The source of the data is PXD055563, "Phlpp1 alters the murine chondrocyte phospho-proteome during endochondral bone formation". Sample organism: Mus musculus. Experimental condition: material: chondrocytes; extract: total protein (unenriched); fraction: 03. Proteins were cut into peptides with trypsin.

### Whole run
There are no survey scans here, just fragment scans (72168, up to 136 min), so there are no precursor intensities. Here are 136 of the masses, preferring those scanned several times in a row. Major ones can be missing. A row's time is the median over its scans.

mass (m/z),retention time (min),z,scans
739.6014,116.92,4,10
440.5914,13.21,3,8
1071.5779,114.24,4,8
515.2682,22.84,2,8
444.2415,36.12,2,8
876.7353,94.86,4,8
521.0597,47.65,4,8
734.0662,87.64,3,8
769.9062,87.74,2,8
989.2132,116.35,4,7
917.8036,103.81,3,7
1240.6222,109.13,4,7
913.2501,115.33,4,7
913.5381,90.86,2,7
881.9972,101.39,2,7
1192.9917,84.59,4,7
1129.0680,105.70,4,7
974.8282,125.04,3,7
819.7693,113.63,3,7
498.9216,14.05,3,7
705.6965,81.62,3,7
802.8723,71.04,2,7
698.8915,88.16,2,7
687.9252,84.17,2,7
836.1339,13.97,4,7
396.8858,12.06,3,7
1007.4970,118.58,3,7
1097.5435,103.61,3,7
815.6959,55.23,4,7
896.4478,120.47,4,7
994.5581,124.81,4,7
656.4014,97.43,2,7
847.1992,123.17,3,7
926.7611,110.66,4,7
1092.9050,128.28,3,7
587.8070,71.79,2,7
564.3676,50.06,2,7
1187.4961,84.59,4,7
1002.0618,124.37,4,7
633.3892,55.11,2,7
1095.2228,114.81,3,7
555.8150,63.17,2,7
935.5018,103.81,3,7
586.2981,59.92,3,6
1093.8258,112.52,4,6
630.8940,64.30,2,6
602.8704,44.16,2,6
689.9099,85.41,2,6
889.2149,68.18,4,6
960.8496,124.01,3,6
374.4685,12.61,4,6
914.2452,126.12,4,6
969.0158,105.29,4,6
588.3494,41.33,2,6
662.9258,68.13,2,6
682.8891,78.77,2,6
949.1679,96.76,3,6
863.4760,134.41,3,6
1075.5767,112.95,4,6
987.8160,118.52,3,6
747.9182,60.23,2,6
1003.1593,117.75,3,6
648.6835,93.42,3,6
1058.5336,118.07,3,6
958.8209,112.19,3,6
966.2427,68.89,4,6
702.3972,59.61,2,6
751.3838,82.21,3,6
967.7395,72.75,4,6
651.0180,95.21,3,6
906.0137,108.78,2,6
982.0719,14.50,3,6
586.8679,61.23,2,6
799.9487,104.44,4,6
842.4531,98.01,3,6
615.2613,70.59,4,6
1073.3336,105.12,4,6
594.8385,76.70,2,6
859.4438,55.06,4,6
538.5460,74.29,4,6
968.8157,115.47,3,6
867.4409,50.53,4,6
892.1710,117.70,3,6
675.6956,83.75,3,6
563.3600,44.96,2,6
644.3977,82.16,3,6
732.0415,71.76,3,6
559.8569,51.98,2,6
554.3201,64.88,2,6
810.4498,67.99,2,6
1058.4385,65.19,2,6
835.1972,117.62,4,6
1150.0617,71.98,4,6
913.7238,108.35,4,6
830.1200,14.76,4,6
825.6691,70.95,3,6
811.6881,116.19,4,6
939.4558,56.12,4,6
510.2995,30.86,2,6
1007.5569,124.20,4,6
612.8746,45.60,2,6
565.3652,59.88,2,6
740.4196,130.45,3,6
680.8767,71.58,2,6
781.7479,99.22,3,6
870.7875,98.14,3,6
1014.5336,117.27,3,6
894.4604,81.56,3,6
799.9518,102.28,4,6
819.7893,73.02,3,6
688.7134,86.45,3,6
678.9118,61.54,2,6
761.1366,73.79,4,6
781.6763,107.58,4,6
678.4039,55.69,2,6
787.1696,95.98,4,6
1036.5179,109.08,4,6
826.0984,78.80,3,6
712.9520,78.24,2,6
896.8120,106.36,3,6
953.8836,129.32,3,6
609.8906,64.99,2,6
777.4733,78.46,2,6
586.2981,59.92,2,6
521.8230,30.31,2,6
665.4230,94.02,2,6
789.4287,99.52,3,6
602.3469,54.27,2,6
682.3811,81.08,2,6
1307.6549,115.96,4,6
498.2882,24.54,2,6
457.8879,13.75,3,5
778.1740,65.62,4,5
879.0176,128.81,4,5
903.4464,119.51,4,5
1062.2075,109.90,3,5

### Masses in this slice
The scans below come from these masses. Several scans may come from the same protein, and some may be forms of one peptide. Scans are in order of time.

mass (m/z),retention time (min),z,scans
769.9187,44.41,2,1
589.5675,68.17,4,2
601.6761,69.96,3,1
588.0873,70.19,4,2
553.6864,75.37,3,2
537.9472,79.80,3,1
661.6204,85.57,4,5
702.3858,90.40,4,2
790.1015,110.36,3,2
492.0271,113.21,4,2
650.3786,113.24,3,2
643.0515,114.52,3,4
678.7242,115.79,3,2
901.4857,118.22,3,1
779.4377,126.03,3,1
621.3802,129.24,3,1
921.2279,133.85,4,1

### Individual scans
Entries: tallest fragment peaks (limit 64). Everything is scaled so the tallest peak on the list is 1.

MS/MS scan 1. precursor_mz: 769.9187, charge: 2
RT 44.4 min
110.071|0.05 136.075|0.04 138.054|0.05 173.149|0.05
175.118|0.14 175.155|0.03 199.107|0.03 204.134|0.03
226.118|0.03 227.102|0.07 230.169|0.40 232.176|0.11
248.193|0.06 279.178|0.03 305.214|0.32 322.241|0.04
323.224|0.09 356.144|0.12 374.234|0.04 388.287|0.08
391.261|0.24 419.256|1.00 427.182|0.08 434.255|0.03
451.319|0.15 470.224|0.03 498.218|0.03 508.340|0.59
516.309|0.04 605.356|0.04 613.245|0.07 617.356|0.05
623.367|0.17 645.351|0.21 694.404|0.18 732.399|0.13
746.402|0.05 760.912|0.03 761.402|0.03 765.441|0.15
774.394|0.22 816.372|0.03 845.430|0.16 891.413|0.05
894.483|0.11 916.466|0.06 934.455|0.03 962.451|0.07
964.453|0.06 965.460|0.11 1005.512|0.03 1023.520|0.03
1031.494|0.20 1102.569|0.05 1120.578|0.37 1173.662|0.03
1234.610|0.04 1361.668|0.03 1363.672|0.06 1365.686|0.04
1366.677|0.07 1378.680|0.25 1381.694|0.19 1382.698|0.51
Proposed peptide: (+304.21)-NPEEAADGK(+304.21) (99%)
Identified fragments:
110.071|0.05[?] 136.075|0.04[?] 138.054|0.05[?] 173.149|0.05[?]
175.118|0.14[?] 175.155|0.03[?] 199.107|0.03[internal PE-CO] 204.134|0.03[?]
226.118|0.03[?] 227.102|0.07[internal PE] 230.169|0.40[?] 232.176|0.11[?]
248.193|0.06[?] 279.178|0.03[?] 305.214|0.32[intact tag] 322.241|0.04[?]
323.224|0.09[?] 356.144|0.12[internal PEE] 374.234|0.04[?] 388.287|0.08[?]
391.261|0.24[a(1)] 419.256|1.00[b(1)] 427.182|0.08[internal PEEA] 434.255|0.03[?]
451.319|0.15[y(1)] 470.224|0.03[?] 498.218|0.03[internal PEEAA] 508.340|0.59[y(2)]
516.309|0.04[b(2)] 605.356|0.04[y(3)-H2O] 613.245|0.07[internal PEEAAD] 617.356|0.05[a(3)]
623.367|0.17[y(3)] 645.351|0.21[b(3)] 694.404|0.18[y(4)] 732.399|0.13[?]
746.402|0.05[a(4)] 760.912|0.03[precursor-H2O^2+] 761.402|0.03[precursor-NH3^2+] 765.441|0.15[y(5)]
774.394|0.22[b(4)] 816.372|0.03[?] 845.430|0.16[b(5)] 891.413|0.05[?]
894.483|0.11[y(6)] 916.466|0.06[b(6)] 934.455|0.03[?] 962.451|0.07[?]
964.453|0.06[?] 965.460|0.11[?] 1005.512|0.03[y(7)-H2O] 1023.520|0.03[y(7)]
1031.494|0.20[b(7)] 1102.569|0.05[y(8)-H2O] 1120.578|0.37[y(8)] 1173.662|0.03[?]
1234.610|0.04[?] 1361.668|0.03[?] 1363.672|0.06[?] 1365.686|0.04[?]
1366.677|0.07[?] 1378.680|0.25[?] 1381.694|0.19[?] 1382.698|0.51[?]

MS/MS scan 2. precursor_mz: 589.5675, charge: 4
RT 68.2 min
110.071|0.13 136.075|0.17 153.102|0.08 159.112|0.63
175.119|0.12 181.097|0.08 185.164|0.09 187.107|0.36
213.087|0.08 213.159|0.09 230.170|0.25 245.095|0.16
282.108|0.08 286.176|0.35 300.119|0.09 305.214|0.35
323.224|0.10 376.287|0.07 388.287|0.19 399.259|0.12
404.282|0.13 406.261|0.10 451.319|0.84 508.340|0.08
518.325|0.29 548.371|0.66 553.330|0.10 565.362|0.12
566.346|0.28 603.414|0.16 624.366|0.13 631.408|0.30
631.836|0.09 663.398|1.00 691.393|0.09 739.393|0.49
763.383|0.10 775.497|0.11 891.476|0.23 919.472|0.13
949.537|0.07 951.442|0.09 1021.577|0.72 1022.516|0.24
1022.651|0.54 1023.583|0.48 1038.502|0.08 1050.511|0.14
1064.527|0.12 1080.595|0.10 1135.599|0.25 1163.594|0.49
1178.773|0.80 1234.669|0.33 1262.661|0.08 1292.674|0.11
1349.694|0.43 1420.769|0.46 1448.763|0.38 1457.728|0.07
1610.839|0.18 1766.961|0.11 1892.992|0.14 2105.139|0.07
Proposed peptide: SVVLMSHLGRPDGVPM(+15.99)PDK(+304.21) (75%); SVVLMSHLGRPDGVP(+15.99)MPDK(+304.21) (20%)
These differ only in where the modification sits.
Identified fragments under the best match:
110.071|0.13[imm(H)] 136.075|0.17[?] 153.102|0.08[?] 159.112|0.63[a(2)]
175.119|0.12[?] 181.097|0.08[?] 185.164|0.09[?] 187.107|0.36[b(2)]
213.087|0.08[?] 213.159|0.09[?] 230.170|0.25[?] 245.095|0.16[?]
282.108|0.08[?] 286.176|0.35[b(3)] 300.119|0.09[?] 305.214|0.35[intact tag]
323.224|0.10[?] 376.287|0.07[?] 388.287|0.19[?] 399.259|0.12[b(4)]
404.282|0.13[?] 406.261|0.10[?] 451.319|0.84[y(1)] 508.340|0.08[?]
518.325|0.29[?] 548.371|0.66[?] 553.330|0.10[?] 565.362|0.12[?]
566.346|0.28[y(2)] 603.414|0.16[?] 624.366|0.13[?] 631.408|0.30[?]
631.836|0.09[?] 663.398|1.00[y(3)] 691.393|0.09[?] 739.393|0.49[?]
763.383|0.10[?] 775.497|0.11[?] 891.476|0.23[?] 919.472|0.13[?]
949.537|0.07[?] 951.442|0.09[?] 1021.577|0.72[?] 1022.516|0.24[?]
1022.651|0.54[?] 1023.583|0.48[?] 1038.502|0.08[?] 1050.511|0.14[?]
1064.527|0.12[?] 1080.595|0.10[b(10)] 1135.599|0.25[?] 1163.594|0.49[?]
1178.773|0.80[?] 1234.669|0.33[?] 1262.661|0.08[?] 1292.674|0.11[b(12)]
1349.694|0.43[b(13)] 1420.769|0.46[a(14)] 1448.763|0.38[b(14)] 1457.728|0.07[?]
1610.839|0.18[?] 1766.961|0.11[?] 1892.992|0.14[y(15)-CH4SO] 2105.139|0.07[y(17)-CH4SO]

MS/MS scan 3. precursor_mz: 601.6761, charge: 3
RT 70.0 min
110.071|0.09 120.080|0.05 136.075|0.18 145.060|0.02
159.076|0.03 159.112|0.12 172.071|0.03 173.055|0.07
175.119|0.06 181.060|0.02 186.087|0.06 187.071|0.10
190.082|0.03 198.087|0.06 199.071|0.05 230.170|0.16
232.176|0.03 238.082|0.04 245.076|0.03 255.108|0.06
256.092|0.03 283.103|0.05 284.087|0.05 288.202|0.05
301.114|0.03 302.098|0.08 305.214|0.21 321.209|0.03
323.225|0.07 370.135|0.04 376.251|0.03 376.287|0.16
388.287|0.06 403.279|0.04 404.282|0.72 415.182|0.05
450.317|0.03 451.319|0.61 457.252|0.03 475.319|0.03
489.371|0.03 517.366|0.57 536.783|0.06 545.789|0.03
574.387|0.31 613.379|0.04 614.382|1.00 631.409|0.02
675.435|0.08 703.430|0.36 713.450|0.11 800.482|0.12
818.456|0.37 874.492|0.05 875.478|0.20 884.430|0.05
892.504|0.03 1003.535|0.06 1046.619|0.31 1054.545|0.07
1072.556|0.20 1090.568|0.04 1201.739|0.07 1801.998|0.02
Proposed peptide: (+304.21)-VIGEDGQSVYK(+304.21) (99%)
Identified fragments:
110.071|0.09[?] 120.080|0.05[?] 136.075|0.18[imm(Y)] 145.060|0.02[internal DG-CO]
159.076|0.03[internal GE-CO] 159.112|0.12[?] 172.071|0.03[?] 173.055|0.07[internal DG]
175.119|0.06[?] 181.060|0.02[?] 186.087|0.06[internal GQ] 187.071|0.10[internal GE]
190.082|0.03[?] 198.087|0.06[?] 199.071|0.05[?] 230.170|0.16[?]
232.176|0.03[?] 238.082|0.04[?] 245.076|0.03[internal ED] 255.108|0.06[?]
256.092|0.03[?] 283.103|0.05[?] 284.087|0.05[internal GED-H2O] 288.202|0.05[?]
301.114|0.03[internal DGQ] 302.098|0.08[internal GED] 305.214|0.21[intact tag] 321.209|0.03[?]
323.225|0.07[?] 370.135|0.04[?] 376.251|0.03[?] 376.287|0.16[a(1)]
388.287|0.06[?] 403.279|0.04[?] 404.282|0.72[b(1)] 415.182|0.05[internal IGED]
450.317|0.03[?] 451.319|0.61[y(1)] 457.252|0.03[?] 475.319|0.03[?]
489.371|0.03[a(2)] 517.366|0.57[b(2)] 536.783|0.06[?] 545.789|0.03[?]
574.387|0.31[b(3)] 613.379|0.04[?] 614.382|1.00[y(2)] 631.409|0.02[?]
675.435|0.08[a(4)] 703.430|0.36[b(4)] 713.450|0.11[y(3)] 800.482|0.12[y(4)]
818.456|0.37[b(5)] 874.492|0.05[?] 875.478|0.20[b(6)] 884.430|0.05[?]
892.504|0.03[?] 1003.535|0.06[b(7)] 1046.619|0.31[?] 1054.545|0.07[?]
1072.556|0.20[b(8)-H2O] 1090.568|0.04[b(8)] 1201.739|0.07[?] 1801.998|0.02[?]

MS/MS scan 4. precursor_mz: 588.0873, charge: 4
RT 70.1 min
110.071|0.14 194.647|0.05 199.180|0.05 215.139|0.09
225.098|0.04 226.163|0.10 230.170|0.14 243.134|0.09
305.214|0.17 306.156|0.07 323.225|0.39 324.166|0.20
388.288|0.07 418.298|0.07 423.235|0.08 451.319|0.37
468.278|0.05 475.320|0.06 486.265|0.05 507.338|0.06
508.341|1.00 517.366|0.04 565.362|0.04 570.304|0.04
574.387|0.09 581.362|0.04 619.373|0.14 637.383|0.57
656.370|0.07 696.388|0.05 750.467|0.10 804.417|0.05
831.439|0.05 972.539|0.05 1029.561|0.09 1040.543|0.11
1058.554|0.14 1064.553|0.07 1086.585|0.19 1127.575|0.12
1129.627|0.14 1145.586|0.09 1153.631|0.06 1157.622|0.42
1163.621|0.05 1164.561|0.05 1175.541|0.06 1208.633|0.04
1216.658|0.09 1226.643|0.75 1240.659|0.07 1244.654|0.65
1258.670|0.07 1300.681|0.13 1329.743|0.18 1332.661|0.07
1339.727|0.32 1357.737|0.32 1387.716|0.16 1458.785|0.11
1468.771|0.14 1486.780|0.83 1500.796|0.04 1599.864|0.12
Proposed peptide: (+304.21)-VSHVSTGGGASLELLEGK(+304.21) (99%)
Identified fragments:
110.071|0.14[imm(H)] 194.647|0.05[?] 199.180|0.05[?] 215.139|0.09[internal LE-CO]
225.098|0.04[internal SH] 226.163|0.10[y(1)^2+] 230.170|0.14[?] 243.134|0.09[internal LE]
305.214|0.17[intact tag] 306.156|0.07[internal SHV-H2O] 323.225|0.39[?] 324.166|0.20[internal SHV]
388.288|0.07[?] 418.298|0.07[?] 423.235|0.08[?] 451.319|0.37[y(1)]
468.278|0.05[?] 475.320|0.06[?] 486.265|0.05[?] 507.338|0.06[?]
508.341|1.00[y(2)] 517.366|0.04[?] 565.362|0.04[?] 570.304|0.04[b(10)-H2O^2+]
574.387|0.09[?] 581.362|0.04[?] 619.373|0.14[y(3)-H2O] 637.383|0.57[y(3)]
656.370|0.07[?] 696.388|0.05[?] 750.467|0.10[y(4)] 804.417|0.05[?]
831.439|0.05[?] 972.539|0.05[b(7)] 1029.561|0.09[b(8)] 1040.543|0.11[?]
1058.554|0.14[?] 1064.553|0.07[?] 1086.585|0.19[b(9)] 1127.575|0.12[?]
1129.627|0.14[a(10)] 1145.586|0.09[?] 1153.631|0.06[?] 1157.622|0.42[b(10)]
1163.621|0.05[?] 1164.561|0.05[?] 1175.541|0.06[?] 1208.633|0.04[?]
1216.658|0.09[a(11)] 1226.643|0.75[b(11)-H2O] 1240.659|0.07[?] 1244.654|0.65[b(11)]
1258.670|0.07[?] 1300.681|0.13[?] 1329.743|0.18[a(12)] 1332.661|0.07[?]
1339.727|0.32[b(12)-H2O] 1357.737|0.32[b(12)] 1387.716|0.16[?] 1458.785|0.11[a(13)]
1468.771|0.14[b(13)-H2O] 1486.780|0.83[b(13)] 1500.796|0.04[?] 1599.864|0.12[b(14)]

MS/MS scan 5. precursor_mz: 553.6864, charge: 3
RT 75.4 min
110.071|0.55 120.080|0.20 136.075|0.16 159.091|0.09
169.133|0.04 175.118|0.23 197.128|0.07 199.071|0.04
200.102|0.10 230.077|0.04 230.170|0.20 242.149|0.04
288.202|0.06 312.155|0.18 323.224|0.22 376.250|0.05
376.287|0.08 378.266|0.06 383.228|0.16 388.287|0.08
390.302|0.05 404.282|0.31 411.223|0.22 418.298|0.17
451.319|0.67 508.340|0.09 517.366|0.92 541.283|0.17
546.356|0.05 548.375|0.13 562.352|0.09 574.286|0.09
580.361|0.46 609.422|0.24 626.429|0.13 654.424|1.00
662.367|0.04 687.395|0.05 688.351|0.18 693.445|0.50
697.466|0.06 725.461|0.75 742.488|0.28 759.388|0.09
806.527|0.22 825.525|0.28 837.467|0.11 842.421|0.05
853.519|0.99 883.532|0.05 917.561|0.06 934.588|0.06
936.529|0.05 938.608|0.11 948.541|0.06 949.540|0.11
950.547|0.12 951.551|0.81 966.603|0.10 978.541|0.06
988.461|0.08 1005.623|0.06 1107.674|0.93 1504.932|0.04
Proposed peptide: (+304.21)-VLHAQILEK(+304.21) (99%)
Identified fragments:
110.071|0.55[imm(H)] 120.080|0.20[?] 136.075|0.16[?] 159.091|0.09[?]
169.133|0.04[?] 175.118|0.23[?] 197.128|0.07[?] 199.071|0.04[?]
200.102|0.10[internal AQ] 230.077|0.04[?] 230.170|0.20[?] 242.149|0.04[internal QI]
288.202|0.06[?] 312.155|0.18[?] 323.224|0.22[?] 376.250|0.05[?]
376.287|0.08[a(1)] 378.266|0.06[?] 383.228|0.16[?] 388.287|0.08[?]
390.302|0.05[?] 404.282|0.31[b(1)] 411.223|0.22[?] 418.298|0.17[?]
451.319|0.67[y(1)] 508.340|0.09[?] 517.366|0.92[b(2)] 541.283|0.17[?]
546.356|0.05[?] 548.375|0.13[?] 562.352|0.09[y(2)-H2O] 574.286|0.09[?]
580.361|0.46[y(2)] 609.422|0.24[?] 626.429|0.13[a(3)] 654.424|1.00[b(3)]
662.367|0.04[?] 687.395|0.05[?] 688.351|0.18[?] 693.445|0.50[y(3)]
697.466|0.06[a(4)] 725.461|0.75[b(4)] 742.488|0.28[?] 759.388|0.09[?]
806.527|0.22[y(4)] 825.525|0.28[a(5)] 837.467|0.11[?] 842.421|0.05[?]
853.519|0.99[b(5)] 883.532|0.05[?] 917.561|0.06[y(5)-NH3] 934.588|0.06[y(5)]
936.529|0.05[?] 938.608|0.11[a(6)] 948.541|0.06[?] 949.540|0.11[?]
950.547|0.12[?] 951.551|0.81[?] 966.603|0.10[b(6)] 978.541|0.06[?]
988.461|0.08[?] 1005.623|0.06[y(6)] 1107.674|0.93[?] 1504.932|0.04[?]

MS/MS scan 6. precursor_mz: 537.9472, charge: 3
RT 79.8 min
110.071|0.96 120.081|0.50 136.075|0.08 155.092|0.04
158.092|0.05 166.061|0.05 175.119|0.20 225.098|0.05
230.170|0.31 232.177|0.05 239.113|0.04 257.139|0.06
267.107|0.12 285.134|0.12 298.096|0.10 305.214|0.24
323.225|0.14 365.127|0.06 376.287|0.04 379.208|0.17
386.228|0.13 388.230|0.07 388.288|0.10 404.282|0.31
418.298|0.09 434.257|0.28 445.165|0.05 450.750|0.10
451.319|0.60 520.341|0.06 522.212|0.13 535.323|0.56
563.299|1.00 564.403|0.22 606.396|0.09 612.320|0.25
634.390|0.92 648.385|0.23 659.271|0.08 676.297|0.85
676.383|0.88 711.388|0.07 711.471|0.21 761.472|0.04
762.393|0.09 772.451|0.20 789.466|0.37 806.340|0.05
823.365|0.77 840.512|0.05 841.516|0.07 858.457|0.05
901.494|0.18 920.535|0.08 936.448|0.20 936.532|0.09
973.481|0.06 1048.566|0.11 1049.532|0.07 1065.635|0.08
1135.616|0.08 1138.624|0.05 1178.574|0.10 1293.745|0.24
Proposed peptide: (+304.21)-EELIFHC(+57.02)GFR (99%)
Identified fragments:
110.071|0.96[imm(H)] 120.081|0.50[imm(F)] 136.075|0.08[?] 155.092|0.04[?]
158.092|0.05[y(1)-NH3] 166.061|0.05[?] 175.119|0.20[y(1)] 225.098|0.05[?]
230.170|0.31[?] 232.177|0.05[?] 239.113|0.04[?] 257.139|0.06[internal FH-CO]
267.107|0.12[?] 285.134|0.12[internal FH] 298.096|0.10[internal HC(+57.02)] 305.214|0.24[intact tag]
323.225|0.14[?] 365.127|0.06[internal C(+57.02)GF] 376.287|0.04[?] 379.208|0.17[y(3)]
386.228|0.13[?] 388.230|0.07[?] 388.288|0.10[?] 404.282|0.31[?]
418.298|0.09[?] 434.257|0.28[b(1)] 445.165|0.05[internal FHC(+57.02)] 450.750|0.10[?]
451.319|0.60[?] 520.341|0.06[?] 522.212|0.13[y(4)-NH3] 535.323|0.56[?]
563.299|1.00[b(2)] 564.403|0.22[?] 606.396|0.09[?] 612.320|0.25[?]
634.390|0.92[?] 648.385|0.23[a(3)] 659.271|0.08[y(5)-NH3] 676.297|0.85[y(5)]
676.383|0.88[b(3)] 711.388|0.07[?] 711.471|0.21[?] 761.472|0.04[a(4)]
762.393|0.09[?] 772.451|0.20[?] 789.466|0.37[b(4)] 806.340|0.05[y(6)-NH3]
823.365|0.77[y(6)] 840.512|0.05[?] 841.516|0.07[?] 858.457|0.05[?]
901.494|0.18[?] 920.535|0.08[?] 936.448|0.20[y(7)] 936.532|0.09[b(5)]
973.481|0.06[?] 1048.566|0.11[?] 1049.532|0.07[y(8)] 1065.635|0.08[?]
1135.616|0.08[?] 1138.624|0.05[?] 1178.574|0.10[y(9)] 1293.745|0.24[?]

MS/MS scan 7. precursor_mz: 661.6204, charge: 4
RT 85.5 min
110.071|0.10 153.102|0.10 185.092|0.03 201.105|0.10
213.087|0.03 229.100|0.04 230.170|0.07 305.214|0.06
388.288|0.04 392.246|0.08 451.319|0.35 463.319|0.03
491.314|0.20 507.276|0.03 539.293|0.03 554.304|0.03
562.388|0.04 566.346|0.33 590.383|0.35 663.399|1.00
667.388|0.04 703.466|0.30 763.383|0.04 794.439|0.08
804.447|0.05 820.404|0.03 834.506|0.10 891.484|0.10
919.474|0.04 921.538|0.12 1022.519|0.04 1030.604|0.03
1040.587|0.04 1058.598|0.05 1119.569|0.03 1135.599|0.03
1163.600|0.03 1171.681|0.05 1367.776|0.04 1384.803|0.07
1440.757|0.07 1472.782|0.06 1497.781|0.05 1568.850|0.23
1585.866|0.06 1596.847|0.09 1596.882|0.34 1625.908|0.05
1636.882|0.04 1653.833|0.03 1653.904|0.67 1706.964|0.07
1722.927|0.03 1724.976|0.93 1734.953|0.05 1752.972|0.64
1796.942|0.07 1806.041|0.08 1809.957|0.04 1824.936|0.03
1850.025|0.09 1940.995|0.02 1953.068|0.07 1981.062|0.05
Proposed peptide: (+304.21)-SVVLMSHLGRPDGVPMPDK(+304.21) (99%)
Identified fragments:
110.071|0.10[imm(H)] 153.102|0.10[?] 185.092|0.03[internal PD-CO] 201.105|0.10[internal PM-CO]
213.087|0.03[internal PD] 229.100|0.04[internal PM] 230.170|0.07[?] 305.214|0.06[intact tag]
388.288|0.04[?] 392.246|0.08[b(1)] 451.319|0.35[y(1)] 463.319|0.03[a(2)]
491.314|0.20[b(2)] 507.276|0.03[?] 539.293|0.03[?] 554.304|0.03[?]
562.388|0.04[a(3)] 566.346|0.33[y(2)] 590.383|0.35[b(3)] 663.399|1.00[y(3)]
667.388|0.04[?] 703.466|0.30[b(4)] 763.383|0.04[?] 794.439|0.08[y(4)]
804.447|0.05[?] 820.404|0.03[?] 834.506|0.10[b(5)] 891.484|0.10[y(5)]
919.474|0.04[?] 921.538|0.12[b(6)] 1022.519|0.04[?] 1030.604|0.03[a(7)]
1040.587|0.04[b(7)-H2O] 1058.598|0.05[b(7)] 1119.569|0.03[?] 1135.599|0.03[?]
1163.600|0.03[?] 1171.681|0.05[b(8)] 1367.776|0.04[b(10)-NH3] 1384.803|0.07[b(10)]
1440.757|0.07[?] 1472.782|0.06[y(11)] 1497.781|0.05[?] 1568.850|0.23[y(12)-NH3]
1585.866|0.06[y(12)] 1596.847|0.09[?] 1596.882|0.34[b(12)] 1625.908|0.05[a(13)]
1636.882|0.04[b(13)-NH3] 1653.833|0.03[?] 1653.904|0.67[b(13)] 1706.964|0.07[?]
1722.927|0.03[y(13)] 1724.976|0.93[a(14)] 1734.953|0.05[b(14)-H2O] 1752.972|0.64[b(14)]
1796.942|0.07[?] 1806.041|0.08[?] 1809.957|0.04[y(14)] 1824.936|0.03[?]
1850.025|0.09[b(15)] 1940.995|0.02[y(15)] 1953.068|0.07[a(16)] 1981.062|0.05[b(16)]

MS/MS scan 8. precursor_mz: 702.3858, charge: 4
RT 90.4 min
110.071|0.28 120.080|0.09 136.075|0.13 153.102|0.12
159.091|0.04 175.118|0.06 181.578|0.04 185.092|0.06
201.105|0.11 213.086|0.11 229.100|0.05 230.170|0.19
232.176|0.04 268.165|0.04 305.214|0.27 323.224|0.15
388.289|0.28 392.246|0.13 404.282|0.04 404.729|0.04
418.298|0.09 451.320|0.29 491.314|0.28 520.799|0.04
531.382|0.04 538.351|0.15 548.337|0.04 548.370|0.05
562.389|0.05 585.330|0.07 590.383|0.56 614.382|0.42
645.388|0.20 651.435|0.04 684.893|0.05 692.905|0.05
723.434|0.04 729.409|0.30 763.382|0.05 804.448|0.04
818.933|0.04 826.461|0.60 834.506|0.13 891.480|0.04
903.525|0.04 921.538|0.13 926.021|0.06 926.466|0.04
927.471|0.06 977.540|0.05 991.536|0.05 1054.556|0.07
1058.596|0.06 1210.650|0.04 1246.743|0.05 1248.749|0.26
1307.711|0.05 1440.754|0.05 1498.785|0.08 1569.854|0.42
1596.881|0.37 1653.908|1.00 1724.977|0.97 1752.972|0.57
Compared with scan 7, the neutral mass is about 163.06 Da heavier. Recurring here: scan 7's b(2), b(3), b(5), b(6), b(7), b(12), b(13) and b(14). Moved by the same mass: that scan's y(1) to 614.382 (y(2) here), y(2) to 729.409 (y(3) here), y(3) to 826.461 (y(4) here), y(5) to 1054.556 (y(6) here).
Proposed peptide: (+304.21)-SVVLMSHLGRPDGVPMPDK(+304.21)Y (99%)
Identified fragments:
110.071|0.28[imm(H)] 120.080|0.09[?] 136.075|0.13[imm(Y)] 153.102|0.12[?]
159.091|0.04[?] 175.118|0.06[?] 181.578|0.04[?] 185.092|0.06[internal PD-CO]
201.105|0.11[internal PM-CO] 213.086|0.11[internal PD] 229.100|0.05[internal PM] 230.170|0.19[?]
232.176|0.04[?] 268.165|0.04[?] 305.214|0.27[intact tag] 323.224|0.15[?]
388.289|0.28[?] 392.246|0.13[b(1)] 404.282|0.04[?] 404.729|0.04[y(4)-H2O^2+]
418.298|0.09[?] 451.320|0.29[?] 491.314|0.28[b(2)] 520.799|0.04[b(7)-H2O^2+]
531.382|0.04[?] 538.351|0.15[?] 548.337|0.04[internal DK(+304.21)] 548.370|0.05[?]
562.389|0.05[a(3)] 585.330|0.07[?] 590.383|0.56[b(3)] 614.382|0.42[y(2)]
645.388|0.20[internal PDK(+304.21)] 651.435|0.04[?] 684.893|0.05[?] 692.905|0.05[b(10)^2+]
723.434|0.04[?] 729.409|0.30[y(3)] 763.382|0.05[?] 804.448|0.04[?]
818.933|0.04[?] 826.461|0.60[y(4)] 834.506|0.13[b(5)] 891.480|0.04[?]
903.525|0.04[b(6)-H2O] 921.538|0.13[b(6)] 926.021|0.06[?] 926.466|0.04[?]
927.471|0.06[?] 977.540|0.05[?] 991.536|0.05[?] 1054.556|0.07[y(6)]
1058.596|0.06[b(7)] 1210.650|0.04[y(8)] 1246.743|0.05[?] 1248.749|0.26[?]
1307.711|0.05[?] 1440.754|0.05[?] 1498.785|0.08[?] 1569.854|0.42[?]
1596.881|0.37[b(12)] 1653.908|1.00[b(13)] 1724.977|0.97[a(14)] 1752.972|0.57[b(14)]

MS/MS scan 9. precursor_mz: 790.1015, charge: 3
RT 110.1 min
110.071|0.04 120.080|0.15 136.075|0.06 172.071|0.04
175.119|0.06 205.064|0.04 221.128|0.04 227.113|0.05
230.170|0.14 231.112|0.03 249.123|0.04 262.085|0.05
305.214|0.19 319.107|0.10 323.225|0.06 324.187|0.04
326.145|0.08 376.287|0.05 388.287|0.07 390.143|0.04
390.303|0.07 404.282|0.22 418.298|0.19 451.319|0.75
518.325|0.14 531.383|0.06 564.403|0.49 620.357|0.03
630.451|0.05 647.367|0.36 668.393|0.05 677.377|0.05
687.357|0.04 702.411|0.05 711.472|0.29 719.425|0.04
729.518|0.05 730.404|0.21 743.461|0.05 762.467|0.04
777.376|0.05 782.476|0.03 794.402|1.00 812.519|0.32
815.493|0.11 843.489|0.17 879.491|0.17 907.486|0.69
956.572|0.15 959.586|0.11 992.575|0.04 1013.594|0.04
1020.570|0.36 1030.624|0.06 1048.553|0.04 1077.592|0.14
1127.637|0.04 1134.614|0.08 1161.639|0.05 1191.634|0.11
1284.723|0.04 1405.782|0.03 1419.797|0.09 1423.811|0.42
Proposed peptide: (+304.21)-VNEM(+15.99)IIGGGM(+15.99)AFTFLK(+304.21) (99%)
Identified fragments:
110.071|0.04[?] 120.080|0.15[imm(F)] 136.075|0.06[?] 172.071|0.04[internal GGG]
175.119|0.06[?] 205.064|0.04[internal GM(+15.99)] 221.128|0.04[internal FT-CO] 227.113|0.05[?]
230.170|0.14[?] 231.112|0.03[internal FT-H2O] 249.123|0.04[internal FT] 262.085|0.05[internal GGM(+15.99)]
305.214|0.19[intact tag] 319.107|0.10[internal GGGM(+15.99)] 323.225|0.06[?] 324.187|0.04[?]
326.145|0.08[?] 376.287|0.05[a(1)] 388.287|0.07[?] 390.143|0.04[?]
390.303|0.07[?] 404.282|0.22[b(1)] 418.298|0.19[?] 451.319|0.75[y(1)]
518.325|0.14[b(2)] 531.383|0.06[?] 564.403|0.49[y(2)] 620.357|0.03[?]
630.451|0.05[?] 647.367|0.36[b(3)] 668.393|0.05[?] 677.377|0.05[?]
687.357|0.04[?] 702.411|0.05[?] 711.472|0.29[y(3)] 719.425|0.04[?]
729.518|0.05[?] 730.404|0.21[b(4)-CH4SO] 743.461|0.05[?] 762.467|0.04[?]
777.376|0.05[b(4)-NH3] 782.476|0.03[?] 794.402|1.00[b(4)] 812.519|0.32[y(4)]
815.493|0.11[?] 843.489|0.17[b(5)-CH4SO] 879.491|0.17[a(5)] 907.486|0.69[b(5)]
956.572|0.15[b(6)-CH4SO] 959.586|0.11[y(5)] 992.575|0.04[a(6)] 1013.594|0.04[y(6)-NH3]
1020.570|0.36[b(6)] 1030.624|0.06[y(6)] 1048.553|0.04[?] 1077.592|0.14[b(7)]
1127.637|0.04[b(9)-CH4SO] 1134.614|0.08[b(8)] 1161.639|0.05[?] 1191.634|0.11[b(9)]
1284.723|0.04[y(10)-CH4SO] 1405.782|0.03[?] 1419.797|0.09[?] 1423.811|0.42[?]
Looks chimeric with: (+304.21)-LLVVYPWTQR, charge 2, m/z 789.97; its peaks: y(1) 175.119, b(2) 531.383, b(3) 630.451, y(5) 687.357, b(4) 729.518, y(8) 1048.553, y(9) 1161.639

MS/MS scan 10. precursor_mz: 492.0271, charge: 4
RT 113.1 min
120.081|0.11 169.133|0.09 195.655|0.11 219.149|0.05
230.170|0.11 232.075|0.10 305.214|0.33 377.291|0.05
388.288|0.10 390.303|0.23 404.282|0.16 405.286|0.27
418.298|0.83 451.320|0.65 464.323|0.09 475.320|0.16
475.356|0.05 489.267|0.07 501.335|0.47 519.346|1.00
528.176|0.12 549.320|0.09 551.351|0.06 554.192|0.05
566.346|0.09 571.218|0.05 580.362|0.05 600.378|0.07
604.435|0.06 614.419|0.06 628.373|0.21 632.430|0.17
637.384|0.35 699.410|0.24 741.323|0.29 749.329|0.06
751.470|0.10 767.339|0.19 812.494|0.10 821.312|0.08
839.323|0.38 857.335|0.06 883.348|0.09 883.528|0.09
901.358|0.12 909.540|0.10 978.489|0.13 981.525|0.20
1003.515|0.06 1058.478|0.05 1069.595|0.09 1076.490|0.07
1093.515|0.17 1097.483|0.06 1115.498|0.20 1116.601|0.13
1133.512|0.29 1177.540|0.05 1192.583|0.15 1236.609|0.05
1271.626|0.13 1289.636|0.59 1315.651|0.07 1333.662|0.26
Proposed peptide: (+304.21)-ITLPVDFVTADK(+304.21) and a calcium ion in place of two protons (+37.947 Da), position not fixed by the fragments (90%)
Identified fragments:
120.081|0.11[imm(F)] 169.133|0.09[?] 195.655|0.11[?] 219.149|0.05[?]
230.170|0.11[?] 232.075|0.10[?] 305.214|0.33[intact tag] 377.291|0.05[?]
388.288|0.10[?] 390.303|0.23[a(1)] 404.282|0.16[?] 405.286|0.27[?]
418.298|0.83[b(1)] 451.320|0.65[y(1)] 464.323|0.09[?] 475.320|0.16[?]
475.356|0.05[?] 489.267|0.07[?] 501.335|0.47[b(2)-H2O] 519.346|1.00[b(2)]
528.176|0.12[?] 549.320|0.09[y(2)-NH3] 551.351|0.06[?] 554.192|0.05[?]
566.346|0.09[y(2)] 571.218|0.05[?] 580.362|0.05[?] 600.378|0.07[?]
604.435|0.06[a(3)] 614.419|0.06[b(3)-H2O] 628.373|0.21[?] 632.430|0.17[b(3)]
637.384|0.35[y(3)] 699.410|0.24[?] 741.323|0.29[?] 749.329|0.06[?]
751.470|0.10[?] 767.339|0.19[?] 812.494|0.10[?] 821.312|0.08[?]
839.323|0.38[?] 857.335|0.06[?] 883.348|0.09[?] 883.528|0.09[?]
901.358|0.12[?] 909.540|0.10[?] 978.489|0.13[?] 981.525|0.20[b(6)]
1003.515|0.06[?] 1058.478|0.05[?] 1069.595|0.09[?] 1076.490|0.07[?]
1093.515|0.17[?] 1097.483|0.06[?] 1115.498|0.20[?] 1116.601|0.13[?]
1133.512|0.29[?] 1177.540|0.05[?] 1192.583|0.15[?] 1236.609|0.05[y(8)]
1271.626|0.13[?] 1289.636|0.59[?] 1315.651|0.07[y(9)-H2O] 1333.662|0.26[y(9)]

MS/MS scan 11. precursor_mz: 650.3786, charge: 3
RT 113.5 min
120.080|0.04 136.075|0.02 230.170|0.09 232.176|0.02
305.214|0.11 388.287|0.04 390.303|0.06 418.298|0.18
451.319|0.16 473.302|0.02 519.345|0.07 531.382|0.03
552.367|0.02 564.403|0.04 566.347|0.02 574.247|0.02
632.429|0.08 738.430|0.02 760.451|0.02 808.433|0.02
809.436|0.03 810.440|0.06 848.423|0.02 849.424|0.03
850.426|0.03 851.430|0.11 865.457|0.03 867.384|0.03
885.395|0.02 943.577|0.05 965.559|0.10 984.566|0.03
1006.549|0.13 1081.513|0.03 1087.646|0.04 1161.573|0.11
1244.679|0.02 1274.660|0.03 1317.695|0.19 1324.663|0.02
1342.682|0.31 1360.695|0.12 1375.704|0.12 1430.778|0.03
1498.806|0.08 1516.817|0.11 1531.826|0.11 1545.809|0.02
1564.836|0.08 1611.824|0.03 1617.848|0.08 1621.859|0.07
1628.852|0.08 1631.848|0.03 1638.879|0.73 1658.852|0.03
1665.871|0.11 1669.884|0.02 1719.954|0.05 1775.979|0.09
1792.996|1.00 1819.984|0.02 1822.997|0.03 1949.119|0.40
Against scan 10, the neutral mass is about 15.97 Da lighter. Shared peaks include scan 10's b(1), b(2), b(3), y(1) and y(2). Shifted by that mass: scan 10's b(6) to 965.559, y(9) to 1317.695.
Proposed peptide: (+304.21)-ITLPVDFVTADK(+304.21) plus a sodium ion in place of a proton (+21.982 Da), site not determined (90%)
Identified fragments:
120.080|0.04[imm(F)] 136.075|0.02[?] 230.170|0.09[?] 232.176|0.02[?]
305.214|0.11[intact tag] 388.287|0.04[?] 390.303|0.06[a(1)] 418.298|0.18[b(1)]
451.319|0.16[y(1)] 473.302|0.02[?] 519.345|0.07[b(2)] 531.382|0.03[?]
552.367|0.02[?] 564.403|0.04[?] 566.347|0.02[y(2)] 574.247|0.02[?]
632.429|0.08[b(3)] 738.430|0.02[y(4)] 760.451|0.02[?] 808.433|0.02[?]
809.436|0.03[?] 810.440|0.06[?] 848.423|0.02[?] 849.424|0.03[?]
850.426|0.03[?] 851.430|0.11[?] 865.457|0.03[?] 867.384|0.03[?]
885.395|0.02[?] 943.577|0.05[?] 965.559|0.10[b(6)] 984.566|0.03[y(6)]
1006.549|0.13[?] 1081.513|0.03[?] 1087.646|0.04[?] 1161.573|0.11[?]
1244.679|0.02[?] 1274.660|0.03[?] 1317.695|0.19[y(9)] 1324.663|0.02[?]
1342.682|0.31[?] 1360.695|0.12[?] 1375.704|0.12[?] 1430.778|0.03[y(10)]
1498.806|0.08[b(11)] 1516.817|0.11[?] 1531.826|0.11[y(11)] 1545.809|0.02[?]
1564.836|0.08[?] 1611.824|0.03[?] 1617.848|0.08[?] 1621.859|0.07[?]
1628.852|0.08[?] 1631.848|0.03[?] 1638.879|0.73[?] 1658.852|0.03[?]
1665.871|0.11[?] 1669.884|0.02[?] 1719.954|0.05[?] 1775.979|0.09[?]
1792.996|1.00[?] 1819.984|0.02[?] 1822.997|0.03[?] 1949.119|0.40[precursor]

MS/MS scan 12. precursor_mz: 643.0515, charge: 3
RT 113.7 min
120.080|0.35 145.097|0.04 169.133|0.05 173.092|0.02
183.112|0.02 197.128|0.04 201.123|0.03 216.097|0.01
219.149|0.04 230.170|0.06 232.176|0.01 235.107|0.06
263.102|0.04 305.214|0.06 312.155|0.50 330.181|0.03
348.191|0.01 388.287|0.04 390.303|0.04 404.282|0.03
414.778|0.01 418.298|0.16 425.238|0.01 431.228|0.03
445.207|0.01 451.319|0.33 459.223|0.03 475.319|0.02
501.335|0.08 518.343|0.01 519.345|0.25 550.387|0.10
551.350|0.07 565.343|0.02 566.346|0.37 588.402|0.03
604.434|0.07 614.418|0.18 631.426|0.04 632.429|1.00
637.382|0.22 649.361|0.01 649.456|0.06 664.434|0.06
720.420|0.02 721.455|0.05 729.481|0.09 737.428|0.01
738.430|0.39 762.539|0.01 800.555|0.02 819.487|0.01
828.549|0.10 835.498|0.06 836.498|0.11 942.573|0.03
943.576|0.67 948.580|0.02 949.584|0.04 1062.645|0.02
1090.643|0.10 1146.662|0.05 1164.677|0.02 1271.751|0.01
Relative to scan 11, this peptide measures about 21.98 Da lighter. Shared peaks include that scan's b(1), b(2), b(3), y(1), y(2) and y(4). Shifted by that mass: scan 11's b(6) to 943.576.
Proposed peptide: (+304.21)-ITLPVDFVTADK(+304.21) (99%)
Identified fragments:
120.080|0.35[imm(F)] 145.097|0.04[internal TA-CO] 169.133|0.05[internal PV-CO] 173.092|0.02[internal TA]
183.112|0.02[internal VT-H2O] 197.128|0.04[internal PV] 201.123|0.03[internal VT] 216.097|0.01[?]
219.149|0.04[?] 230.170|0.06[?] 232.176|0.01[?] 235.107|0.06[internal DF-CO]
263.102|0.04[internal DF] 305.214|0.06[intact tag] 312.155|0.50[internal PVD] 330.181|0.03[internal FVT-H2O]
348.191|0.01[internal FVT] 388.287|0.04[?] 390.303|0.04[a(1)] 404.282|0.03[?]
414.778|0.01[?] 418.298|0.16[b(1)] 425.238|0.01[internal LPVD] 431.228|0.03[?]
445.207|0.01[?] 451.319|0.33[y(1)] 459.223|0.03[internal PVDF] 475.319|0.02[?]
501.335|0.08[b(2)-H2O] 518.343|0.01[?] 519.345|0.25[b(2)] 550.387|0.10[?]
551.350|0.07[?] 565.343|0.02[?] 566.346|0.37[y(2)] 588.402|0.03[?]
604.434|0.07[a(3)] 614.418|0.18[b(3)-H2O] 631.426|0.04[?] 632.429|1.00[b(3)]
637.382|0.22[y(3)] 649.361|0.01[?] 649.456|0.06[?] 664.434|0.06[?]
720.420|0.02[y(4)-H2O] 721.455|0.05[?] 729.481|0.09[b(4)] 737.428|0.01[?]
738.430|0.39[y(4)] 762.539|0.01[?] 800.555|0.02[a(5)] 819.487|0.01[y(5)-H2O]
828.549|0.10[b(5)] 835.498|0.06[?] 836.498|0.11[?] 942.573|0.03[?]
943.576|0.67[b(6)] 948.580|0.02[?] 949.584|0.04[?] 1062.645|0.02[a(7)]
1090.643|0.10[b(7)] 1146.662|0.05[?] 1164.677|0.02[?] 1271.751|0.01[?]

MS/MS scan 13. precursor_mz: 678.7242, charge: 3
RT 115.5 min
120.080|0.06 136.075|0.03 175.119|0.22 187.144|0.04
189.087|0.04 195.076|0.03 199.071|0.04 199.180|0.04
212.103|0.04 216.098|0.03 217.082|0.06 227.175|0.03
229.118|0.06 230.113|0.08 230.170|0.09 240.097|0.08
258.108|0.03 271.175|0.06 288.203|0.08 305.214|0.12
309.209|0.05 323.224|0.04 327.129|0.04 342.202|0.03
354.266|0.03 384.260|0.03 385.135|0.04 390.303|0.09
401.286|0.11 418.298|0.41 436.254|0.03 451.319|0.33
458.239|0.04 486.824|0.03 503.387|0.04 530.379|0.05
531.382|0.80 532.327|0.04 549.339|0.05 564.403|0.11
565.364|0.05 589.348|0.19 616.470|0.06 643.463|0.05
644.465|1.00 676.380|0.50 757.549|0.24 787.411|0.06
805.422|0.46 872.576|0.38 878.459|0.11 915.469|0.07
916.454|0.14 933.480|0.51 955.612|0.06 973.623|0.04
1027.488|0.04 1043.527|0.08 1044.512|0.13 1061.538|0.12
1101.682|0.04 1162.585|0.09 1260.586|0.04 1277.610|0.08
Proposed peptide: (+304.21)-LLLLDTQQESGMLLR (99%)
Identified fragments:
120.080|0.06[?] 136.075|0.03[?] 175.119|0.22[y(1)] 187.144|0.04[?]
189.087|0.04[internal DT-CO] 195.076|0.03[?] 199.071|0.04[internal DT-H2O] 199.180|0.04[internal LL-CO]
212.103|0.04[internal TQ-H2O] 216.098|0.03[?] 217.082|0.06[internal DT] 227.175|0.03[internal LL]
229.118|0.06[internal LD] 230.113|0.08[internal TQ] 230.170|0.09[?] 240.097|0.08[internal QE-H2O]
258.108|0.03[internal QE] 271.175|0.06[y(2)-NH3] 288.203|0.08[y(2)] 305.214|0.12[intact tag]
309.209|0.05[?] 323.224|0.04[?] 327.129|0.04[?] 342.202|0.03[internal LLD]
354.266|0.03[?] 384.260|0.03[y(3)-NH3] 385.135|0.04[?] 390.303|0.09[a(1)]
401.286|0.11[y(3)] 418.298|0.41[b(1)] 436.254|0.03[?] 451.319|0.33[?]
458.239|0.04[y(8)-H2O^2+] 486.824|0.03[?] 503.387|0.04[a(2)] 530.379|0.05[?]
531.382|0.80[b(2)] 532.327|0.04[y(4)] 549.339|0.05[?] 564.403|0.11[?]
565.364|0.05[?] 589.348|0.19[y(5)] 616.470|0.06[a(3)] 643.463|0.05[?]
644.465|1.00[b(3)] 676.380|0.50[y(6)] 757.549|0.24[b(4)] 787.411|0.06[y(7)-H2O]
805.422|0.46[y(7)] 872.576|0.38[b(5)] 878.459|0.11[?] 915.469|0.07[y(8)-H2O]
916.454|0.14[y(8)-NH3] 933.480|0.51[y(8)] 955.612|0.06[b(6)-H2O] 973.623|0.04[b(6)]
1027.488|0.04[?] 1043.527|0.08[y(9)-H2O] 1044.512|0.13[y(9)-NH3] 1061.538|0.12[y(9)]
1101.682|0.04[b(7)] 1162.585|0.09[y(10)] 1260.586|0.04[y(11)-NH3] 1277.610|0.08[y(11)]

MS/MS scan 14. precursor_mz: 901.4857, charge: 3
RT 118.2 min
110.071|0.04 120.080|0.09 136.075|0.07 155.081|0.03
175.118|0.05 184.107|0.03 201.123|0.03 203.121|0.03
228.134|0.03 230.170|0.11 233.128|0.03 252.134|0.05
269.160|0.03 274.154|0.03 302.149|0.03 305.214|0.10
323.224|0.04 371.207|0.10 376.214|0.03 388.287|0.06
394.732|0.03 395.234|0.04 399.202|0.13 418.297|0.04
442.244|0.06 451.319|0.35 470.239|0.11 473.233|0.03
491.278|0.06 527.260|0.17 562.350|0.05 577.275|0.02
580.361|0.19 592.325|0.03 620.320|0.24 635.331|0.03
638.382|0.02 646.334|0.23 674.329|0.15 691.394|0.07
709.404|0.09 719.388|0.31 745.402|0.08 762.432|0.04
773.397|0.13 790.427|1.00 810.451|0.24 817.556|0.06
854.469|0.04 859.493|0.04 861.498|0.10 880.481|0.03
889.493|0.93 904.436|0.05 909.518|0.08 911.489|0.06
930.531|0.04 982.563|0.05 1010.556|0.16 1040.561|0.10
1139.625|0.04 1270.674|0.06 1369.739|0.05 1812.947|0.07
Proposed peptide: (+304.21)-GEEVAVPPGFAGFVMVTEEK(+304.21) picked at isotope +1 (99%)
Identified fragments:
110.071|0.04[?] 120.080|0.09[imm(F)] 136.075|0.07[?] 155.081|0.03[internal PG]
175.118|0.05[?] 184.107|0.03[?] 201.123|0.03[internal VT] 203.121|0.03[?]
228.134|0.03[?] 230.170|0.11[?] 233.128|0.03[?] 252.134|0.05[internal PPG]
269.160|0.03[?] 274.154|0.03[?] 302.149|0.03[internal PGF] 305.214|0.10[intact tag]
323.224|0.04[?] 371.207|0.10[?] 376.214|0.03[?] 388.287|0.06[?]
394.732|0.03[?] 395.234|0.04[?] 399.202|0.13[internal PPGF] 418.297|0.04[?]
442.244|0.06[?] 451.319|0.35[y(1)] 470.239|0.11[internal PPGFA] 473.233|0.03[?]
491.278|0.06[b(2)] 527.260|0.17[internal PPGFAG] 562.350|0.05[y(2)-H2O] 577.275|0.02[internal PGFAGF]
580.361|0.19[y(2)] 592.325|0.03[a(3)] 620.320|0.24[b(3)] 635.331|0.03[?]
638.382|0.02[?] 646.334|0.23[?] 674.329|0.15[?] 691.394|0.07[y(3)-H2O]
709.404|0.09[y(3)] 719.388|0.31[b(4)] 745.402|0.08[?] 762.432|0.04[a(5)]
773.397|0.13[?] 790.427|1.00[b(5)] 810.451|0.24[y(4)] 817.556|0.06[?]
854.469|0.04[?] 859.493|0.04[?] 861.498|0.10[a(6)] 880.481|0.03[?]
889.493|0.93[b(6)] 904.436|0.05[?] 909.518|0.08[y(5)] 911.489|0.06[?]
930.531|0.04[?] 982.563|0.05[?] 1010.556|0.16[?] 1040.561|0.10[y(6)]
1139.625|0.04[y(7)] 1270.674|0.06[?] 1369.739|0.05[?] 1812.947|0.07[y(14)]

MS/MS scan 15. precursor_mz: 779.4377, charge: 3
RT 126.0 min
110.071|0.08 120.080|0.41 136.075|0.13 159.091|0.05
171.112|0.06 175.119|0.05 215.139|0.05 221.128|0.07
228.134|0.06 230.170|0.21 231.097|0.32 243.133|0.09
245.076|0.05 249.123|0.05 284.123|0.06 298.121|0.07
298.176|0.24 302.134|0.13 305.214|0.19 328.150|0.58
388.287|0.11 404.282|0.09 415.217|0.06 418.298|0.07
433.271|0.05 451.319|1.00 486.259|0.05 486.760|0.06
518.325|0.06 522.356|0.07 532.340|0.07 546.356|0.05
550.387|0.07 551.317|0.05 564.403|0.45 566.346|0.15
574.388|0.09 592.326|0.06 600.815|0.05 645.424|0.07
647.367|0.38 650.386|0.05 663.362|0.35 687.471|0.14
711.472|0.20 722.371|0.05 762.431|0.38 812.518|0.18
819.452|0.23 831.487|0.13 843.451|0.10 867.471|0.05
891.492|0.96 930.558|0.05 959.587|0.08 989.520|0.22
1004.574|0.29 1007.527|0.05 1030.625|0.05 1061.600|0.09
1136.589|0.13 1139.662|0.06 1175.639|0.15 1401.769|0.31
Relative to scan 9, the neutral mass is about 31.99 Da lighter. Recurring here: that scan's b(2), b(3), y(1), y(2), y(3), y(4), y(5) and y(6).
Proposed peptide: (+304.21)-VNEMIIGGGMAFTFLK(+304.21) (99%)
Identified fragments:
110.071|0.08[?] 120.080|0.41[imm(F)] 136.075|0.13[?] 159.091|0.05[?]
171.112|0.06[internal IG] 175.119|0.05[?] 215.139|0.05[?] 221.128|0.07[internal FT-CO]
228.134|0.06[internal IGG] 230.170|0.21[?] 231.097|0.32[?] 243.133|0.09[?]
245.076|0.05[?] 249.123|0.05[internal FT] 284.123|0.06[?] 298.121|0.07[?]
298.176|0.24[?] 302.134|0.13[?] 305.214|0.19[intact tag] 328.150|0.58[?]
388.287|0.11[?] 404.282|0.09[b(1)] 415.217|0.06[?] 418.298|0.07[?]
433.271|0.05[?] 451.319|1.00[y(1)] 486.259|0.05[?] 486.760|0.06[?]
518.325|0.06[b(2)] 522.356|0.07[?] 532.340|0.07[?] 546.356|0.05[?]
550.387|0.07[?] 551.317|0.05[?] 564.403|0.45[y(2)] 566.346|0.15[?]
574.388|0.09[?] 592.326|0.06[?] 600.815|0.05[?] 645.424|0.07[?]
647.367|0.38[b(3)] 650.386|0.05[?] 663.362|0.35[?] 687.471|0.14[?]
711.472|0.20[y(3)] 722.371|0.05[?] 762.431|0.38[?] 812.518|0.18[y(4)]
819.452|0.23[?] 831.487|0.13[?] 843.451|0.10[?] 867.471|0.05[?]
891.492|0.96[b(5)] 930.558|0.05[?] 959.587|0.08[y(5)] 989.520|0.22[?]
1004.574|0.29[b(6)] 1007.527|0.05[?] 1030.625|0.05[y(6)] 1061.600|0.09[b(7)]
1136.589|0.13[?] 1139.662|0.06[?] 1175.639|0.15[b(9)] 1401.769|0.31[?]

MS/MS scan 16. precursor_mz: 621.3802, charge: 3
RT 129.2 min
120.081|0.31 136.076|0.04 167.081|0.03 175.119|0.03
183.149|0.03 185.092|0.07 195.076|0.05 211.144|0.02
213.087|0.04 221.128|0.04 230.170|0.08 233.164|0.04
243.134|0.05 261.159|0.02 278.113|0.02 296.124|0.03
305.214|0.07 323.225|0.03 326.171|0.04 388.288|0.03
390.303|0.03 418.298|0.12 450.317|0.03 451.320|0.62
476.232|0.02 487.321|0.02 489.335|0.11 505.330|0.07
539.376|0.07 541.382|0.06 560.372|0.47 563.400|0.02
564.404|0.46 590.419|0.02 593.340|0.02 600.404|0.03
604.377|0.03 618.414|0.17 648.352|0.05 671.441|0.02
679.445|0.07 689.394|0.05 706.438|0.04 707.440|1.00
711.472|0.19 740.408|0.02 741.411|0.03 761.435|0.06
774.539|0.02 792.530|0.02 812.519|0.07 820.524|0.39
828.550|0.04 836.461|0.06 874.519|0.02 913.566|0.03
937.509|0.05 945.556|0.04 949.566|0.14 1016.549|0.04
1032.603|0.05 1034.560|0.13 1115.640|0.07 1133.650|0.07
Proposed peptide: (+304.21)-LAAFLETTFLK(+304.21) (99%)
Identified fragments:
120.081|0.31[imm(F)] 136.076|0.04[?] 167.081|0.03[?] 175.119|0.03[?]
183.149|0.03[?] 185.092|0.07[?] 195.076|0.05[?] 211.144|0.02[?]
213.087|0.04[?] 221.128|0.04[?] 230.170|0.08[?] 233.164|0.04[internal FL-CO]
243.134|0.05[internal LE] 261.159|0.02[internal FL] 278.113|0.02[?] 296.124|0.03[?]
305.214|0.07[intact tag] 323.225|0.03[?] 326.171|0.04[?] 388.288|0.03[?]
390.303|0.03[a(1)] 418.298|0.12[b(1)] 450.317|0.03[?] 451.320|0.62[y(1)]
476.232|0.02[?] 487.321|0.02[?] 489.335|0.11[b(2)] 505.330|0.07[?]
539.376|0.07[?] 541.382|0.06[?] 560.372|0.47[b(3)] 563.400|0.02[?]
564.404|0.46[y(2)] 590.419|0.02[?] 593.340|0.02[?] 600.404|0.03[?]
604.377|0.03[?] 618.414|0.17[?] 648.352|0.05[?] 671.441|0.02[?]
679.445|0.07[a(4)] 689.394|0.05[?] 706.438|0.04[?] 707.440|1.00[b(4)]
711.472|0.19[y(3)] 740.408|0.02[?] 741.411|0.03[?] 761.435|0.06[?]
774.539|0.02[?] 792.530|0.02[a(5)] 812.519|0.07[y(4)] 820.524|0.39[b(5)]
828.550|0.04[?] 836.461|0.06[?] 874.519|0.02[?] 913.566|0.03[y(5)]
937.509|0.05[?] 945.556|0.04[?] 949.566|0.14[b(6)] 1016.549|0.04[?]
1032.603|0.05[b(7)-H2O] 1034.560|0.13[?] 1115.640|0.07[?] 1133.650|0.07[b(8)-H2O]

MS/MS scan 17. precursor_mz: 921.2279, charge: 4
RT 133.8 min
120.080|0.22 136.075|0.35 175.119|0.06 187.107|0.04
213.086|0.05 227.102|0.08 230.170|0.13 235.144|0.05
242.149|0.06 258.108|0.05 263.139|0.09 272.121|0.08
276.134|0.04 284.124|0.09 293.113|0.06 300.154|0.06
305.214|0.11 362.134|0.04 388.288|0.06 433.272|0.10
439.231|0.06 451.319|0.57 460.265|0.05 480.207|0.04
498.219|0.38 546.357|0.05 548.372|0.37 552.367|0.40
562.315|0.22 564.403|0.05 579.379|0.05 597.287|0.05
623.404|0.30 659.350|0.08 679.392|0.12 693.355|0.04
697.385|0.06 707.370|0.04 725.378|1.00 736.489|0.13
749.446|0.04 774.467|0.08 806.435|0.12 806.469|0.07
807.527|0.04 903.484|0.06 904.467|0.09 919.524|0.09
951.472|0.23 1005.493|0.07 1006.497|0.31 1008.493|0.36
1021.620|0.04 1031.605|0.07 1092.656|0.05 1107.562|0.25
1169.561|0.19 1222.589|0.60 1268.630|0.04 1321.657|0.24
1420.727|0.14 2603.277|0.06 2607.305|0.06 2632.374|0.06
Proposed peptide: (+304.21)-QEYPEGVDVVYESVGGAMFDLAVDALATK(+304.21) (99%)
Identified fragments:
120.080|0.22[imm(F)] 136.075|0.35[imm(Y)] 175.119|0.06[?] 187.107|0.04[internal SV]
213.086|0.05[?] 227.102|0.08[internal PE] 230.170|0.13[?] 235.144|0.05[internal VY-CO]
242.149|0.06[?] 258.108|0.05[?] 263.139|0.09[internal VY] 272.121|0.08[?]
276.134|0.04[?] 284.124|0.09[internal PEG] 293.113|0.06[internal EY] 300.154|0.06[internal DLA]
305.214|0.11[intact tag] 362.134|0.04[?] 388.288|0.06[?] 433.272|0.10[b(1)]
439.231|0.06[?] 451.319|0.57[y(1)] 460.265|0.05[?] 480.207|0.04[?]
498.219|0.38[internal PEGVD] 546.357|0.05[?] 548.372|0.37[?] 552.367|0.40[y(2)]
562.315|0.22[b(2)] 564.403|0.05[?] 579.379|0.05[?] 597.287|0.05[internal PEGVDV]
623.404|0.30[y(3)] 659.350|0.08[?] 679.392|0.12[?] 693.355|0.04[?]
697.385|0.06[a(3)] 707.370|0.04[b(3)-H2O] 725.378|1.00[b(3)] 736.489|0.13[y(4)]
749.446|0.04[?] 774.467|0.08[?] 806.435|0.12[?] 806.469|0.07[?]
807.527|0.04[y(5)] 903.484|0.06[?] 904.467|0.09[?] 919.524|0.09[?]
951.472|0.23[b(5)] 1005.493|0.07[?] 1006.497|0.31[?] 1008.493|0.36[b(6)]
1021.620|0.04[y(7)] 1031.605|0.07[?] 1092.656|0.05[y(8)] 1107.562|0.25[b(7)]
1169.561|0.19[?] 1222.589|0.60[b(8)] 1268.630|0.04[?] 1321.657|0.24[b(9)]
1420.727|0.14[b(10)] 2603.277|0.06[?] 2607.305|0.06[?] 2632.374|0.06[?]

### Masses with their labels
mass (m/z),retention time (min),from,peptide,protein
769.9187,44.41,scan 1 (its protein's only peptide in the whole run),(+304.21)-NPEEAADGK(+304.21),Rnaseh2c (rests on one peptide)
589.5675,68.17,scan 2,SVVLMSHLGRPDGVPM(+15.99)PDK(+304.21) (site uncertain),Pgk1
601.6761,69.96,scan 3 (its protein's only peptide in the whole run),(+304.21)-VIGEDGQSVYK(+304.21),Tbk1 (rests on one peptide)
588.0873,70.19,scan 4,(+304.21)-VSHVSTGGGASLELLEGK(+304.21),Pgk1 (or a close relative)
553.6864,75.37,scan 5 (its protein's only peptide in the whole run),(+304.21)-VLHAQILEK(+304.21),Amotl2 (rests on one peptide)
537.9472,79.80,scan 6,(+304.21)-EELIFHC(+57.02)GFR,Tsr1
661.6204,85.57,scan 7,(+304.21)-SVVLMSHLGRPDGVPMPDK(+304.21),Pgk1
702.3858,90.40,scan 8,(+304.21)-SVVLMSHLGRPDGVPMPDK(+304.21)Y,Pgk1
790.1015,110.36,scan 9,(+304.21)-VNEM(+15.99)IIGGGM(+15.99)AFTFLK(+304.21),Pgk1
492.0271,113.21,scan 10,"(+304.21)-ITLPVDFVTADK(+304.21) plus a calcium ion in place of two protons (+37.947 Da), site not determined",Pgk1
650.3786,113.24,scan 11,(+304.21)-ITLPVDFVTADK(+304.21) with a sodium ion in place of a proton (+21.982 Da) (unlocalised),Pgk1
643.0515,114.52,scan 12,(+304.21)-ITLPVDFVTADK(+304.21),Pgk1
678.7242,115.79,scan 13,(+304.21)-LLLLDTQQESGMLLR,Tsr1
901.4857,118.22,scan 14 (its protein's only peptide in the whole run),(+304.21)-GEEVAVPPGFAGFVMVTEEK(+304.21) picked at isotope +1,Rnaseh2c (rests on one peptide)
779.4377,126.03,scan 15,(+304.21)-VNEMIIGGGMAFTFLK(+304.21),Pgk1
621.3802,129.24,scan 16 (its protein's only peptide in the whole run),(+304.21)-LAAFLETTFLK(+304.21),Nrbp2 (rests on one peptide)
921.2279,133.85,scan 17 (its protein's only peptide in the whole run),(+304.21)-QEYPEGVDVVYESVGGAMFDLAVDALATK(+304.21),Ptgr3 (rests on one peptide)

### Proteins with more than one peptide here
- Scans 1 and 14: 2 peptides of Ribonuclease H2 subunit C (Rnaseh2c, Q9CQ18). These scans cover residues 3-11 and 70-89 of its 166 residues.
- Scans 2, 4, 7, 8, 9, 10, 11, 12 and 15: 5 peptides of Phosphoglycerate kinase 1 (Pgk1, P09411). These scans cover residues 57-76, 231-246, 280-291 and 389-406 of its 417 residues. 1 of the peptides could also come from a close relative.
- Scans 6 and 13: 2 peptides of Pre-rRNA-processing protein TSR1 homolog (Tsr1, Q5SWD9). These scans cover residues 220-234 and 611-620 of its 803 residues.